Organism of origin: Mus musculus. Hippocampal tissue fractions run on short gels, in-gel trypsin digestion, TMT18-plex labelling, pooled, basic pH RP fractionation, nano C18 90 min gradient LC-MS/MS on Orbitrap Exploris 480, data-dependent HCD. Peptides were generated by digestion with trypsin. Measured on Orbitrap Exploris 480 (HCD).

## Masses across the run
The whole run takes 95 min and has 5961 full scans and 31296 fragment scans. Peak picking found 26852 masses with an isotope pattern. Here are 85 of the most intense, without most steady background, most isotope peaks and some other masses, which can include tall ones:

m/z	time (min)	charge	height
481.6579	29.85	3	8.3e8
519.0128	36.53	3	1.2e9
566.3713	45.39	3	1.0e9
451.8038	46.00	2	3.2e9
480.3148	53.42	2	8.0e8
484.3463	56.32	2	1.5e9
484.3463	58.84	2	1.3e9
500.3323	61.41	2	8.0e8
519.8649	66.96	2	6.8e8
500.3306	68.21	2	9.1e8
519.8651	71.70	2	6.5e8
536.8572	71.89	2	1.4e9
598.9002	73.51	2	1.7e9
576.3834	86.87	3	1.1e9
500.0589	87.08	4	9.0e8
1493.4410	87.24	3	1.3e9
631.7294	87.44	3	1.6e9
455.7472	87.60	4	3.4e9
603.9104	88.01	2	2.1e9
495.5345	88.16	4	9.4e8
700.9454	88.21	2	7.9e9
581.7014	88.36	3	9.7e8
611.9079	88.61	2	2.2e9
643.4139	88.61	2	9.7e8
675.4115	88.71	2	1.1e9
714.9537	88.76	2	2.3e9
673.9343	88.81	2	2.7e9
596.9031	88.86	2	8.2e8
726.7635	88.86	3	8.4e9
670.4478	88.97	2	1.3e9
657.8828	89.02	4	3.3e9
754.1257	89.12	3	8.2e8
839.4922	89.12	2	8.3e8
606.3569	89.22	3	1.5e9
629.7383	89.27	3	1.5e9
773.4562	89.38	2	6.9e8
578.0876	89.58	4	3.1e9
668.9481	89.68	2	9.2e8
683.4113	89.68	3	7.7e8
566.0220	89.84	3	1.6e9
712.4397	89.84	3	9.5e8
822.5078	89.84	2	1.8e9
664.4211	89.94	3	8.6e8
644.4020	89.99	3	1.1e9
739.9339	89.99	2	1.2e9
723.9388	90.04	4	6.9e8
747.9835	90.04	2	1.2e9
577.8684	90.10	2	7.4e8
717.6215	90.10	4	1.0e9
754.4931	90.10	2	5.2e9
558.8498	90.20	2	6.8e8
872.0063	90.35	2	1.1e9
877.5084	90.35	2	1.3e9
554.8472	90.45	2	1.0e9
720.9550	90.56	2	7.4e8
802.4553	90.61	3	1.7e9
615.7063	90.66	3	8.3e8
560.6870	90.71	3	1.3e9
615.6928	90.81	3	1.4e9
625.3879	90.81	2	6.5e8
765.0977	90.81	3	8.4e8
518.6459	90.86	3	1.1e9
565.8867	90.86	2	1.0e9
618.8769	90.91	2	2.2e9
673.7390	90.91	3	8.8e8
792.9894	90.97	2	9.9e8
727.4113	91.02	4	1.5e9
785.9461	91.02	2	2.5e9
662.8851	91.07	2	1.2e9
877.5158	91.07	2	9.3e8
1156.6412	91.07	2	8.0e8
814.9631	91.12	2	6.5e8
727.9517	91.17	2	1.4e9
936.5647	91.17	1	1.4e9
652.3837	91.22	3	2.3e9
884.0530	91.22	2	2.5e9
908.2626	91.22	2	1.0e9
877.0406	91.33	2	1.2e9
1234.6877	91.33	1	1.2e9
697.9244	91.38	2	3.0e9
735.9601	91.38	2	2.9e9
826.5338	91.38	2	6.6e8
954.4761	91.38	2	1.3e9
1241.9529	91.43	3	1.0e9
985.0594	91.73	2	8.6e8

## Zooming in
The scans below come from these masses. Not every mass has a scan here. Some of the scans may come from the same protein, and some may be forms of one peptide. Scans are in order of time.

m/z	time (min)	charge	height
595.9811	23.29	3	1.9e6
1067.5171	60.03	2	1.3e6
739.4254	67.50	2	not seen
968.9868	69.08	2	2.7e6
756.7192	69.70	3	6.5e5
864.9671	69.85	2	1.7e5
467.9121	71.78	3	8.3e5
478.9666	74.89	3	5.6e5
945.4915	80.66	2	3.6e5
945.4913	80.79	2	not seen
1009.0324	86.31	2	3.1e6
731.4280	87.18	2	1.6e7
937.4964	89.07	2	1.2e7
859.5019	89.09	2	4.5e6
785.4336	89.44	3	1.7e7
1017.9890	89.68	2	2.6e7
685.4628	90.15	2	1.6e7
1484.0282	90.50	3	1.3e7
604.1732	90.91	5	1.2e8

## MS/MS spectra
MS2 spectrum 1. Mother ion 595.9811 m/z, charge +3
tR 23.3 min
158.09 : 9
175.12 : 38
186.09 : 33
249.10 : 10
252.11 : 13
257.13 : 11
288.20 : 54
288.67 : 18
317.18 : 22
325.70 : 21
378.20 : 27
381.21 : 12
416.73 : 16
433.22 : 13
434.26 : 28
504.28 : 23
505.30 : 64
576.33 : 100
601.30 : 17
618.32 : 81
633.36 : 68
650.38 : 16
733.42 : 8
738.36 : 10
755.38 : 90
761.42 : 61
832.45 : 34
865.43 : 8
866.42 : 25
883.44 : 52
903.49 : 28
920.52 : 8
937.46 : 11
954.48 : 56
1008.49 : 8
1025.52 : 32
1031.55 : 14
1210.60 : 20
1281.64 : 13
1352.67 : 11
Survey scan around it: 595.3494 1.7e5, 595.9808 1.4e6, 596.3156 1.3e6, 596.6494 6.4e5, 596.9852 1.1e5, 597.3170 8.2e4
Suggested sequence: [TMTpro]-EAAGQAAQHNSELR
Certainty: 99%
Other possibilities: none found
Fragment matches: [(158.09, "y1-NH3"), (175.12, "y1"), (186.09, "int GQ"), (252.11, "int HN"), (257.13, "int AGQ"), (288.20, "y2"), (378.20, "y6^2"), (433.22, "y7-H2O^2"), (434.26, "b1"), (504.28, "y4"), (505.30, "b2"), (576.33, "b3"), (601.30, "y5-NH3"), (618.32, "y5"), (633.36, "b4"), (733.42, "a5"), (738.36, "y6-NH3"), (755.38, "y6"), (761.42, "b5"), (832.45, "b6"), (865.43, "y7-H2O"), (866.42, "y7-NH3"), (883.44, "y7"), (903.49, "b7"), (937.46, "y8-NH3"), (954.48, "y8"), (1008.49, "y9-NH3"), (1025.52, "y9"), (1031.55, "b8"), (1210.60, "y11"), (1281.64, "y12"), (1352.67, "y13")]

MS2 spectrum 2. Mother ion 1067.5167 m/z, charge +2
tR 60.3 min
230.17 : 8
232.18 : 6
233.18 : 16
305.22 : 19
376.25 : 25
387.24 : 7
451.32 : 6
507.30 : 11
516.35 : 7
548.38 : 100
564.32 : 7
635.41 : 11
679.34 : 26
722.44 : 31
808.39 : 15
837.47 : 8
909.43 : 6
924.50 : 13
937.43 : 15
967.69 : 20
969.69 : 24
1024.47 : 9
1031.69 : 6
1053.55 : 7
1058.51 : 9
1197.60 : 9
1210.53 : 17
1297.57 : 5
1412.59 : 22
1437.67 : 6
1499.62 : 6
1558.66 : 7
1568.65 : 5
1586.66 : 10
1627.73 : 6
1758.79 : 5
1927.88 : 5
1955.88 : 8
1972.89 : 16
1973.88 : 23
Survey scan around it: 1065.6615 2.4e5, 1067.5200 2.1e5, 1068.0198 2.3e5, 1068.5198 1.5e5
Suggested sequence: [TMTpro]-AMGDEESGESDSSPK[TMTpro]
Certainty: 99%
Other possibilities: none found
Fragment matches: [(305.22, "whole tag"), (376.25, "b1"), (451.32, "y1"), (507.30, "b2"), (548.38, "y2"), (564.32, "b3"), (635.41, "y3"), (679.34, "b4"), (722.44, "y4"), (808.39, "b5"), (837.47, "y5"), (909.43, "a6"), (924.50, "y6"), (937.43, "b6"), (1024.47, "b7"), (1053.55, "y7"), (1058.51, "precursor-H2O^2"), (1197.60, "y9"), (1210.53, "b9"), (1297.57, "b10"), (1412.59, "b11"), (1437.67, "y11-H2O"), (1499.62, "b12"), (1558.66, "a13"), (1568.65, "b13-H2O"), (1586.66, "b13"), (1627.73, "y13"), (1758.79, "y14")]

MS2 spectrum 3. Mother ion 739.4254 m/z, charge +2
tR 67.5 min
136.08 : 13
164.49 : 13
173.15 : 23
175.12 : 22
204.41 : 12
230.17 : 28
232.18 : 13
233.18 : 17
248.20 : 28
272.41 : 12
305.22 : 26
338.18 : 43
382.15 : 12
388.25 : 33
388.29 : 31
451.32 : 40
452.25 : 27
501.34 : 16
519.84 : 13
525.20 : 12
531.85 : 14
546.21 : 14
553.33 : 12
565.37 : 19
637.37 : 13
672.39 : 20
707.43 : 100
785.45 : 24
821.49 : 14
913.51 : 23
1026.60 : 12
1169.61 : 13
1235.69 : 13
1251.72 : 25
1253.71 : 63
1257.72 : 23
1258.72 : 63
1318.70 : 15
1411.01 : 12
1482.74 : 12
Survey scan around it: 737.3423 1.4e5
Suggested sequence: [TMTpro]-M[Oxidation]LQGYNK[TMTpro]
Certainty: 99%
Other possibilities: none found
Fragment matches: [(136.08, "Imm-Y"), (305.22, "whole tag"), (451.32, "y1"), (452.25, "b1"), (501.34, "b2-CH4SO"), (565.37, "y2"), (707.43, "precursor-CH4SO^2"), (785.45, "y4"), (913.51, "y5"), (1026.60, "y6")]

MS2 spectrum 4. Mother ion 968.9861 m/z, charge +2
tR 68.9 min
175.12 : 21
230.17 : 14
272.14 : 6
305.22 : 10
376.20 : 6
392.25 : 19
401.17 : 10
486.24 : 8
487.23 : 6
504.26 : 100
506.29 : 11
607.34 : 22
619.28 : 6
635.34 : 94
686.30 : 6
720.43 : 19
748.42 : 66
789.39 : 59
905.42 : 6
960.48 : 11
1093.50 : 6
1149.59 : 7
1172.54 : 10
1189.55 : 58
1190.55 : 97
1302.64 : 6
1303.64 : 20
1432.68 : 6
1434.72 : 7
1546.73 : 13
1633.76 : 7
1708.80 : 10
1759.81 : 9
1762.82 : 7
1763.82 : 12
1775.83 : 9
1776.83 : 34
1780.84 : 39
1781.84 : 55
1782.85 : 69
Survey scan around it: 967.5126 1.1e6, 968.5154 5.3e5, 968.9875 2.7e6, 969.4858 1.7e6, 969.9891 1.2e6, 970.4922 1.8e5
Suggested sequence: [TMTpro]-SNEIPSTDVADQSNR
Certainty: 99%
Other possibilities: none found
Fragment matches: [(175.12, "y1"), (272.14, "y2-NH3"), (305.22, "whole tag"), (376.20, "y3"), (392.25, "b1"), (401.17, "int PSTD"), (486.24, "y4-H2O"), (487.23, "y4-NH3"), (504.26, "y4"), (506.29, "b2"), (607.34, "a3"), (619.28, "y5"), (635.34, "b3"), (720.43, "a4"), (748.42, "b4"), (789.39, "y7"), (960.48, "precursor-NH3^2"), (1189.55, "y11"), (1302.64, "y12")]

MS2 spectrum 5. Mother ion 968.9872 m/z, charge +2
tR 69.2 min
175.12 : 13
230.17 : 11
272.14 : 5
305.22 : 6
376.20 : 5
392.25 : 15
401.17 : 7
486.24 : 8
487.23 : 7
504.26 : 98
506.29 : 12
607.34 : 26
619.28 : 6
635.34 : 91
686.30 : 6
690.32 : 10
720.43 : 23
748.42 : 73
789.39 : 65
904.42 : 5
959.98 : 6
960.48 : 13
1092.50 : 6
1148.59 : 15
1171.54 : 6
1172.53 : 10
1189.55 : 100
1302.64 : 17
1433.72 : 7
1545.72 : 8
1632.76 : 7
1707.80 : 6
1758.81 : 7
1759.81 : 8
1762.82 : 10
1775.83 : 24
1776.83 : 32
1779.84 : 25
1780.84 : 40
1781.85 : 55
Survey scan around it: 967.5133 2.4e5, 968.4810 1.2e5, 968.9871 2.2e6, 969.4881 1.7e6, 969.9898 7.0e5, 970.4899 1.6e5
The same precursor as scan 4 and at about the same time. The peaks in common include scan 4's b4, y1, y3, y4, y5, y7, y11 and y12.
Suggested sequence: [TMTpro]-SNEIPSTDVADQSNR
Certainty: 99%
Other possibilities: none found
Fragment matches: [(175.12, "y1"), (272.14, "y2-NH3"), (305.22, "whole tag"), (376.20, "y3"), (392.25, "b1"), (401.17, "int PSTD"), (486.24, "y4-H2O"), (487.23, "y4-NH3"), (504.26, "y4"), (506.29, "b2"), (607.34, "a3"), (619.28, "y5"), (635.34, "b3"), (690.32, "y6"), (720.43, "a4"), (748.42, "b4"), (789.39, "y7"), (904.42, "y8"), (959.98, "precursor-H2O^2"), (960.48, "precursor-NH3^2"), (1092.50, "y10"), (1148.59, "b8"), (1171.54, "y11-H2O"), (1172.53, "y11-NH3"), (1189.55, "y11"), (1302.64, "y12"), (1433.72, "b11"), (1545.72, "y14")]

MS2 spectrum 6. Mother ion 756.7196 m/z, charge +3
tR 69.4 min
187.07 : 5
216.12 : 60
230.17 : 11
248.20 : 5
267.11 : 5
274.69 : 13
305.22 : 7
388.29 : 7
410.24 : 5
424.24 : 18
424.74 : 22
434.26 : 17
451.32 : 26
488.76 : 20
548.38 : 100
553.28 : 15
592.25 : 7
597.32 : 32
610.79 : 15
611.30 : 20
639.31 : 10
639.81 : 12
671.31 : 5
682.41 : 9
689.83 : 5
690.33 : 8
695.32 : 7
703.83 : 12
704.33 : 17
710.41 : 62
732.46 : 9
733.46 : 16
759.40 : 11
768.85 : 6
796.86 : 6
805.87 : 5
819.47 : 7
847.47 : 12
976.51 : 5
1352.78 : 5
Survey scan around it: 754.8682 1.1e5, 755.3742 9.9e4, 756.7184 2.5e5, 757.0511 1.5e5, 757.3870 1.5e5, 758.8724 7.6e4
Suggested sequence: [TMTpro]-EYLHEEDGEEGQPK[TMTpro]
Certainty: 99%
Other possibilities: none found
Fragment matches: [(187.07, "int GE"), (267.11, "int HE"), (274.69, "y2^2"), (305.22, "whole tag"), (424.24, "b4^2"), (434.26, "b1"), (451.32, "y1"), (488.76, "b5^2"), (548.38, "y2"), (553.28, "b6^2"), (597.32, "b2"), (610.79, "b7^2"), (611.30, "b7^2+i"), (639.31, "b8^2"), (639.81, "b8^2+i"), (682.41, "a3"), (703.83, "b9^2"), (704.33, "b9^2+i"), (710.41, "b3"), (733.46, "y4"), (796.86, "b11^2"), (819.47, "a4"), (847.47, "b4"), (976.51, "b5")]

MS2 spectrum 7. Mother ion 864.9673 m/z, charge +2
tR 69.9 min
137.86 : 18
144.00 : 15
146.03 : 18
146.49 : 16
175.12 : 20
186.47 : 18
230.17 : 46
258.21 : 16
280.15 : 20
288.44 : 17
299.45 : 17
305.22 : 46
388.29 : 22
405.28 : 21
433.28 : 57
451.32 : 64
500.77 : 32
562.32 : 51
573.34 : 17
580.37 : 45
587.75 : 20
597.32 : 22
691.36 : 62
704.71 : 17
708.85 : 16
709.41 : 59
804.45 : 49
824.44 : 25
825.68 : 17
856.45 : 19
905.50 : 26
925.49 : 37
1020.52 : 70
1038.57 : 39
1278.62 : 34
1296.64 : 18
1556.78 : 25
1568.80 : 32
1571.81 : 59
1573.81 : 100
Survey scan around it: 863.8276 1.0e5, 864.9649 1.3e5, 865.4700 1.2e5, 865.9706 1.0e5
Suggested sequence: [TMTpro]-QEELTDEEK[TMTpro]
Certainty: 99%
Other possibilities: none found
Fragment matches: [(305.22, "whole tag"), (405.28, "a1"), (433.28, "b1"), (451.32, "y1"), (562.32, "b2"), (580.37, "y2"), (691.36, "b3"), (709.41, "y3"), (804.45, "b4"), (824.44, "y4"), (856.45, "precursor-NH3^2"), (905.50, "b5"), (925.49, "y5"), (1020.52, "b6"), (1038.57, "y6"), (1278.62, "b8")]

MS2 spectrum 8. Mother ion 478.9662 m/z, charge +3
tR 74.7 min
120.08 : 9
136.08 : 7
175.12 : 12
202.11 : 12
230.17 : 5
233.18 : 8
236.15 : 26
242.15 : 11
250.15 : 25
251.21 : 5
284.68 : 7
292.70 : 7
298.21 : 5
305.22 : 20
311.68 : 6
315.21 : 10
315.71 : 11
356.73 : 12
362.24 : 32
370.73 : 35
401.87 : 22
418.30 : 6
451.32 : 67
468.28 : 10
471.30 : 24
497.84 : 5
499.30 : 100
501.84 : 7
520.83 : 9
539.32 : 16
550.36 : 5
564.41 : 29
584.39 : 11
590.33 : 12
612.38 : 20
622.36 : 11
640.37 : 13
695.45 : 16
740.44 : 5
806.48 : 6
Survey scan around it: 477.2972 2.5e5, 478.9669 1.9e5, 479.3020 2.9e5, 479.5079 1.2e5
Suggested sequence: [TMTpro]-GHLQMLK[TMTpro]
Certainty: 98%
Other possibilities: none found
Fragment matches: [(242.15, "int LQ"), (250.15, "b2^2"), (305.22, "whole tag"), (362.24, "b1"), (370.73, "b4^2"), (451.32, "y1"), (471.30, "a2"), (499.30, "b2"), (564.41, "y2"), (584.39, "a3"), (612.38, "b3"), (695.45, "y3"), (740.44, "b4"), (806.48, "y4-NH3")]

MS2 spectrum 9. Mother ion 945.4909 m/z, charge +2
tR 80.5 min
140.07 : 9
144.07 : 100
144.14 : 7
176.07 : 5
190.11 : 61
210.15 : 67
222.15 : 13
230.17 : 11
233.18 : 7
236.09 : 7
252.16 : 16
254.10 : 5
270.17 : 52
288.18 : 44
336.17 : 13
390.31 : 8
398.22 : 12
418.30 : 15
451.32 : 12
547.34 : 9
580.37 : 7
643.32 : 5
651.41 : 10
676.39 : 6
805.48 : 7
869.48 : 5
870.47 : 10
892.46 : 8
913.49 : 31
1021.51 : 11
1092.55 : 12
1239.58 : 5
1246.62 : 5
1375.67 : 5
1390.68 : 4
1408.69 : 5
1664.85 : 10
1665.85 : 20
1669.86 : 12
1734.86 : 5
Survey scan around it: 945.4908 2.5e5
Suggested sequence: [TMTpro]-IEEESEAM[Oxidation]AEK[TMTpro]
Certainty: 99%
Other possibilities: none found
Fragment matches: [(390.31, "a1"), (418.30, "b1"), (451.32, "y1"), (547.34, "b2"), (580.37, "y2"), (651.41, "y3"), (676.39, "b3"), (805.48, "y5-CH4SO"), (869.48, "y5"), (892.46, "b5"), (913.49, "precursor-CH4SO^2"), (1021.51, "b6"), (1092.55, "b7"), (1239.58, "b8"), (1246.62, "b9-CH4SO"), (1375.67, "b10-CH4SO"), (1408.69, "y10-CH4SO")]

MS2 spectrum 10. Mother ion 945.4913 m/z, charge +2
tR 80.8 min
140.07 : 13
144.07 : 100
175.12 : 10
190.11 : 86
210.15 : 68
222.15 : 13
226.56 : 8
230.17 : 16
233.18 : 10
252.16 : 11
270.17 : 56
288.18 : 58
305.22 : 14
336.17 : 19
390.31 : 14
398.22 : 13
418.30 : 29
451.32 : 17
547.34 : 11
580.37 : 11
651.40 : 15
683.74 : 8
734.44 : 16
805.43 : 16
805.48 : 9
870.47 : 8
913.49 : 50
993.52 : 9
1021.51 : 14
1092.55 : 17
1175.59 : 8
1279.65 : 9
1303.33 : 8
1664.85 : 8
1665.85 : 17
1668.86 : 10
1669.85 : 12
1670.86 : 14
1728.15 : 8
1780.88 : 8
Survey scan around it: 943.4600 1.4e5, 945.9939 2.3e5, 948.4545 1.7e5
Same precursor as scan 9 and at about the same time. Recurring here: scan 9's b1, b2, b6, b7, y1, y2 and y3.
Suggested sequence: [TMTpro]-IEEESEAM[Oxidation]AEK[TMTpro]
Certainty: 99%
Other possibilities: none found
Fragment matches: [(305.22, "whole tag"), (390.31, "a1"), (418.30, "b1"), (451.32, "y1"), (547.34, "b2"), (580.37, "y2"), (651.40, "y3"), (734.44, "y4-CH4SO"), (805.43, "b4"), (805.48, "y5-CH4SO"), (913.49, "precursor-CH4SO^2"), (993.52, "a6"), (1021.51, "b6"), (1092.55, "b7"), (1175.59, "b8-CH4SO"), (1279.65, "y9-CH4SO")]

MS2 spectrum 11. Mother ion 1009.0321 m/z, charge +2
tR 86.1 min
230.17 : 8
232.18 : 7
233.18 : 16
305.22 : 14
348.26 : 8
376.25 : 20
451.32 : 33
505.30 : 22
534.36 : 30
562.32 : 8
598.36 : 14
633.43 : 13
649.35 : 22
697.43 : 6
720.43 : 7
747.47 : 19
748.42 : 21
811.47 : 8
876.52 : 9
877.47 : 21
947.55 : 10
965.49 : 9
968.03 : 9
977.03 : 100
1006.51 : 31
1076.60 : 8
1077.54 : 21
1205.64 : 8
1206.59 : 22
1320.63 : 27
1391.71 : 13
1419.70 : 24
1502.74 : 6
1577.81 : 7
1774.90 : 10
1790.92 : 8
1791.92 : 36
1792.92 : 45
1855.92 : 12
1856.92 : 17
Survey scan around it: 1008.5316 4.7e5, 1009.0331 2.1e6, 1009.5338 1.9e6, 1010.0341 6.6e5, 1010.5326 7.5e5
Suggested sequence: [TMTpro]-AEGSVEEAENVM[Oxidation]K[TMTpro]
Certainty: 99%
Other possibilities: none found
Fragment matches: [(305.22, "whole tag"), (348.26, "a1"), (376.25, "b1"), (451.32, "y1"), (505.30, "b2"), (534.36, "y2-CH4SO"), (562.32, "b3"), (598.36, "y2"), (633.43, "y3-CH4SO"), (649.35, "b4"), (697.43, "y3"), (720.43, "a5"), (747.47, "y4-CH4SO"), (748.42, "b5"), (811.47, "y4"), (876.52, "y5-CH4SO"), (877.47, "b6"), (947.55, "y6-CH4SO"), (977.03, "precursor-CH4SO^2"), (1006.51, "b7"), (1076.60, "y7-CH4SO"), (1077.54, "b8"), (1205.64, "y8-CH4SO"), (1206.59, "b9"), (1320.63, "b10"), (1391.71, "a11"), (1419.70, "b11"), (1502.74, "b12-CH4SO"), (1577.81, "y12-CH4SO")]

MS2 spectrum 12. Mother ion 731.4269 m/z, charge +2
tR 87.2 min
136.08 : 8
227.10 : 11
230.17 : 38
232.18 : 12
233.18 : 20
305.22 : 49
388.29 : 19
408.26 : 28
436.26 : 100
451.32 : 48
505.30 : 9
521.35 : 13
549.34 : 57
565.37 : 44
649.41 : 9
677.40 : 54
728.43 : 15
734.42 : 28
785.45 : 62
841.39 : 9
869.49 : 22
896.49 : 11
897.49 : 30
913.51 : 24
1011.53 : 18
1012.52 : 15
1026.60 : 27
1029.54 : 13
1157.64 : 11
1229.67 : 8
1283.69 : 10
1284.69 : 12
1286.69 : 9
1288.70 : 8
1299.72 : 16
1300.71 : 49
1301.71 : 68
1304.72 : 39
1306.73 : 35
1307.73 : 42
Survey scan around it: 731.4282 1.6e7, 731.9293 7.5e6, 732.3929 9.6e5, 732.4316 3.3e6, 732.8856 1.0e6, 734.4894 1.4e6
Against scan 3, this peptide measures about 16.00 Da lighter. Shared peaks include that scan's y1, y2, y4, y5 and y6. Moved by the same mass: scan 3's b1 to 436.26.
Suggested sequence: [TMTpro]-MLQGYNK[TMTpro]
Certainty: 99%
Other possibilities: none found
Fragment matches: [(136.08, "Imm-Y"), (305.22, "whole tag"), (408.26, "a1"), (436.26, "b1"), (451.32, "y1"), (521.35, "a2"), (549.34, "b2"), (565.37, "y2"), (649.41, "a3"), (677.40, "b3"), (728.43, "y3"), (734.42, "b4"), (785.45, "y4"), (869.49, "a5"), (896.49, "y5-NH3"), (897.49, "b5"), (913.51, "y5"), (1011.53, "b6"), (1026.60, "y6")]

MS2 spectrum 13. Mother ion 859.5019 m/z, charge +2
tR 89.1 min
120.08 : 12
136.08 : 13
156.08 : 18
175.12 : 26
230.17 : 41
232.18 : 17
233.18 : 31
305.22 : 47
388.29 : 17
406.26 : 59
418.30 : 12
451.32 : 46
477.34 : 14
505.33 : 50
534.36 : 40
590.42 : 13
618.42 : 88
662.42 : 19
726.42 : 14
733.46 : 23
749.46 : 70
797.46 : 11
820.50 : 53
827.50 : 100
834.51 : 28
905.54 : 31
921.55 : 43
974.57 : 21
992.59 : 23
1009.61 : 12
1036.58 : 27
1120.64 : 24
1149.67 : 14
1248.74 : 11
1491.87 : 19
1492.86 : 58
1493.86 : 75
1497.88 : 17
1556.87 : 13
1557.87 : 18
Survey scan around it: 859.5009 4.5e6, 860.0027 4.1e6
Suggested sequence: [TMTpro]-TVLMATAQM[Oxidation]K[TMTpro]
Certainty: 99%
Other possibilities: none found
Fragment matches: [(305.22, "whole tag"), (406.26, "b1"), (451.32, "y1"), (477.34, "a2"), (505.33, "b2"), (534.36, "y2-CH4SO"), (590.42, "a3"), (618.42, "b3"), (662.42, "y3-CH4SO"), (726.42, "y3"), (733.46, "y4-CH4SO"), (749.46, "b4"), (797.46, "y4"), (820.50, "b5"), (827.50, "precursor-CH4SO^2"), (834.51, "y5-CH4SO"), (905.54, "y6-CH4SO"), (921.55, "b6"), (974.57, "b7-H2O"), (992.59, "b7"), (1036.58, "y7-CH4SO"), (1120.64, "b8"), (1149.67, "y8-CH4SO"), (1248.74, "y9-CH4SO")]

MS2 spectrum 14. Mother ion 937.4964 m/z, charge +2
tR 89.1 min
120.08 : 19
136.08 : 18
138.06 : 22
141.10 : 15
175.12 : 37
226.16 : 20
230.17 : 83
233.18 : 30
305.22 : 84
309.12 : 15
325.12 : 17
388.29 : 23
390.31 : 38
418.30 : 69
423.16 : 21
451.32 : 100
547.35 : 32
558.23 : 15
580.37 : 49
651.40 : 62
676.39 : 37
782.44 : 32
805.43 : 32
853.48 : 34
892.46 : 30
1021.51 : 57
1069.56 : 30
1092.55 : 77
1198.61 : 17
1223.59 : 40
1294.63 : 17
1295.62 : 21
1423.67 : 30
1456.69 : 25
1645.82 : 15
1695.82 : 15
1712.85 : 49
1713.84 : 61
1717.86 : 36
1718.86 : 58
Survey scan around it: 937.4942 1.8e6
Relative to scan 9, the neutral mass is about 15.99 Da lighter. The peaks in common include scan 9's b2, b3, b5, b6, b7, y1, y2 and y3. Shifted by that mass: scan 9's b8 to 1223.59, y5 to 853.48.
Suggested sequence: [TMTpro]-IEEESEAMAEK[TMTpro]
Certainty: 99%
Other possibilities: none found
Fragment matches: [(305.22, "whole tag"), (390.31, "a1"), (418.30, "b1"), (451.32, "y1"), (547.35, "b2"), (580.37, "y2"), (651.40, "y3"), (676.39, "b3"), (782.44, "y4"), (805.43, "b4"), (853.48, "y5"), (892.46, "b5"), (1021.51, "b6"), (1069.56, "y7"), (1092.55, "b7"), (1198.61, "y8"), (1223.59, "b8"), (1294.63, "b9"), (1295.62, "b9+i"), (1423.67, "b10"), (1456.69, "y10")]

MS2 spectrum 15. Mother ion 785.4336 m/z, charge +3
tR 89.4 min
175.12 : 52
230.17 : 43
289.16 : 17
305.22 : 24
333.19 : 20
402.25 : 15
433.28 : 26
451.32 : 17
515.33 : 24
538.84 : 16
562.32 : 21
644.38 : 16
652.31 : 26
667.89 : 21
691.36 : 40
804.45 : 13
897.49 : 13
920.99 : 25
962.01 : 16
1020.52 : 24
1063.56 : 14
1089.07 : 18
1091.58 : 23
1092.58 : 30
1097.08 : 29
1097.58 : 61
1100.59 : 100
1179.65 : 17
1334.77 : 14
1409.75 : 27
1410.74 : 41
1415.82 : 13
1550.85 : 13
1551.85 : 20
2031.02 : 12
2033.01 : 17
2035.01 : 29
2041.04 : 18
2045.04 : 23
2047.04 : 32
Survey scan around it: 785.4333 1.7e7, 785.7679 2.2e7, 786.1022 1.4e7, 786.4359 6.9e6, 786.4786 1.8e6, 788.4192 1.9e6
Against scan 7, this peptide measures about 625.36 Da heavier. Recurring here: scan 7's b1, b2, b3, b4 and b6. Moved by the same mass: scan 7's y3 to 1334.77 (y8 here), y5 to 1550.85 (y10 here).
Suggested sequence: [TMTpro]-QEELTDEEK[TMTpro]EIINR
Certainty: 99%
Other possibilities: none found
Fragment matches: [(175.12, "y1"), (289.16, "y2"), (305.22, "whole tag"), (402.25, "y3"), (433.28, "b1"), (515.33, "y4"), (538.84, "y6^2"), (562.32, "b2"), (644.38, "y5"), (667.89, "y8^2"), (691.36, "b3"), (804.45, "b4"), (1020.52, "b6"), (1334.77, "y8"), (1550.85, "y10"), (1551.85, "y10+i")]

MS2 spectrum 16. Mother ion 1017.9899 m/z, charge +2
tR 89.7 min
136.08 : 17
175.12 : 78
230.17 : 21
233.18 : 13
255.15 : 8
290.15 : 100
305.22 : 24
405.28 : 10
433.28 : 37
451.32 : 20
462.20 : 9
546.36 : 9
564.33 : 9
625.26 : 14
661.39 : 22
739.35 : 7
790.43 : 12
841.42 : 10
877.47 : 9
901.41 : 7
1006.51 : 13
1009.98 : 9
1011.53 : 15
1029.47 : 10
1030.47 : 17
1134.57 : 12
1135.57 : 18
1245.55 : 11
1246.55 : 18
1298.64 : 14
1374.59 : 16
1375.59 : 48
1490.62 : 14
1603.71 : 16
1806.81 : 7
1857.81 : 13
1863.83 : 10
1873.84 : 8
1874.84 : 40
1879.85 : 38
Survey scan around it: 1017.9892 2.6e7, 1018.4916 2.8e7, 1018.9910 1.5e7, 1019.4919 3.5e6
Suggested sequence: [TMTpro]-QLDESEQYLYGDDR
Certainty: 99%
Other possibilities: none found
Fragment matches: [(136.08, "Imm-Y"), (175.12, "y1"), (290.15, "y2"), (305.22, "whole tag"), (405.28, "a1"), (433.28, "b1"), (462.20, "y4"), (546.36, "b2"), (625.26, "y5"), (661.39, "b3"), (790.43, "b4"), (877.47, "b5"), (901.41, "y7"), (1006.51, "b6"), (1029.47, "y8"), (1134.57, "b7"), (1245.55, "y10"), (1374.59, "y11")]

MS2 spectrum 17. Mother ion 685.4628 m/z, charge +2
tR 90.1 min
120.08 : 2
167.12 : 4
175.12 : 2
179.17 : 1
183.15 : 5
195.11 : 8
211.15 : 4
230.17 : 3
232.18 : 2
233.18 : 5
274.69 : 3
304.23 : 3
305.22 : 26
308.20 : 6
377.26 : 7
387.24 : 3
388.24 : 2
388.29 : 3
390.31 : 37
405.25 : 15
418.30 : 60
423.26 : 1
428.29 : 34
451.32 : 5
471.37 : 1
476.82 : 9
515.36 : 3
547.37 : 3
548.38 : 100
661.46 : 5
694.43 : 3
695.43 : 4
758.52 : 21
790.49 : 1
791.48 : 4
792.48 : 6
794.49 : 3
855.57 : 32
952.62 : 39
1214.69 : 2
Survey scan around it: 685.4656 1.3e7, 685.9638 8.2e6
Suggested sequence: [TMTpro]-IPPPIPK[TMTpro]
Certainty: 99%
Other possibilities: none found
Fragment matches: [(167.12, "int PP-CO"), (183.15, "int PI-CO"), (195.11, "int PP"), (211.15, "int PI"), (305.22, "whole tag"), (308.20, "int PPI"), (390.31, "a1"), (405.25, "int PPPI"), (418.30, "b1"), (428.29, "y5^2"), (451.32, "y1"), (476.82, "y6^2"), (515.36, "b2"), (548.38, "y2"), (661.46, "y3"), (758.52, "y4"), (855.57, "y5"), (952.62, "y6")]

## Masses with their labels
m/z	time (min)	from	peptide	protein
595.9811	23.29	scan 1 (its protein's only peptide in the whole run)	[TMTpro]-EAAGQAAQHNSELR	Gcc2 (rests on one peptide)
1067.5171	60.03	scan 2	[TMTpro]-AMGDEESGESDSSPK[TMTpro]	Dlgap2
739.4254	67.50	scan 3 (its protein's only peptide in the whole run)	[TMTpro]-M[Oxidation]LQGYNK[TMTpro]	Gopc (rests on one peptide)
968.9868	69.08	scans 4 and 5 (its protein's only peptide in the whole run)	[TMTpro]-SNEIPSTDVADQSNR	Ntrk2 (rests on one peptide)
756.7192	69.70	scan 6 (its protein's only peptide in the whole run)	[TMTpro]-EYLHEEDGEEGQPK[TMTpro]	Hmgn5 (rests on one peptide)
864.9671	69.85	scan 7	[TMTpro]-QEELTDEEK[TMTpro]	Rph3a
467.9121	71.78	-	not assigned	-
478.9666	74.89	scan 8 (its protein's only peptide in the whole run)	[TMTpro]-GHLQMLK[TMTpro]	Nifk (rests on one peptide)
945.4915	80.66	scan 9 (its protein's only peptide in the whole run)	[TMTpro]-IEEESEAM[Oxidation]AEK[TMTpro]	Vps37c (rests on one peptide)
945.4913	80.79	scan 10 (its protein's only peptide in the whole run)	[TMTpro]-IEEESEAM[Oxidation]AEK[TMTpro]	Vps37c (rests on one peptide)
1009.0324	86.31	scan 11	[TMTpro]-AEGSVEEAENVM[Oxidation]K[TMTpro]	Syne1
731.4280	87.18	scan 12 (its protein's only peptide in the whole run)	[TMTpro]-MLQGYNK[TMTpro]	Gopc (rests on one peptide)
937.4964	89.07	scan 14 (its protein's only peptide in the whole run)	[TMTpro]-IEEESEAMAEK[TMTpro]	Vps37c (rests on one peptide)
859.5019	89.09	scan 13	[TMTpro]-TVLMATAQM[Oxidation]K[TMTpro]	Dock10 (or a close relative)
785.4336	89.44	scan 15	[TMTpro]-QEELTDEEK[TMTpro]EIINR	Rph3a
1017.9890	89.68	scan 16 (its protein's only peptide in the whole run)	[TMTpro]-QLDESEQYLYGDDR	Kifap3 (rests on one peptide)
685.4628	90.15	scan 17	[TMTpro]-IPPPIPK[TMTpro]	Dlgap2
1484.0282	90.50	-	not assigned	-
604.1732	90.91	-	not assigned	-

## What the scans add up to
- Scans 2 and 17: 2 peptides of Disks large-associated protein 2 (Dlgap2, Q8BJ42). These scans cover residues 444-458 and 992-998 of its 1059 residues.
- Scans 7 and 15: 2 peptides of Rabphilin-3A (Rph3a, P47708). These scans cover residues 43-56 of its 681 residues.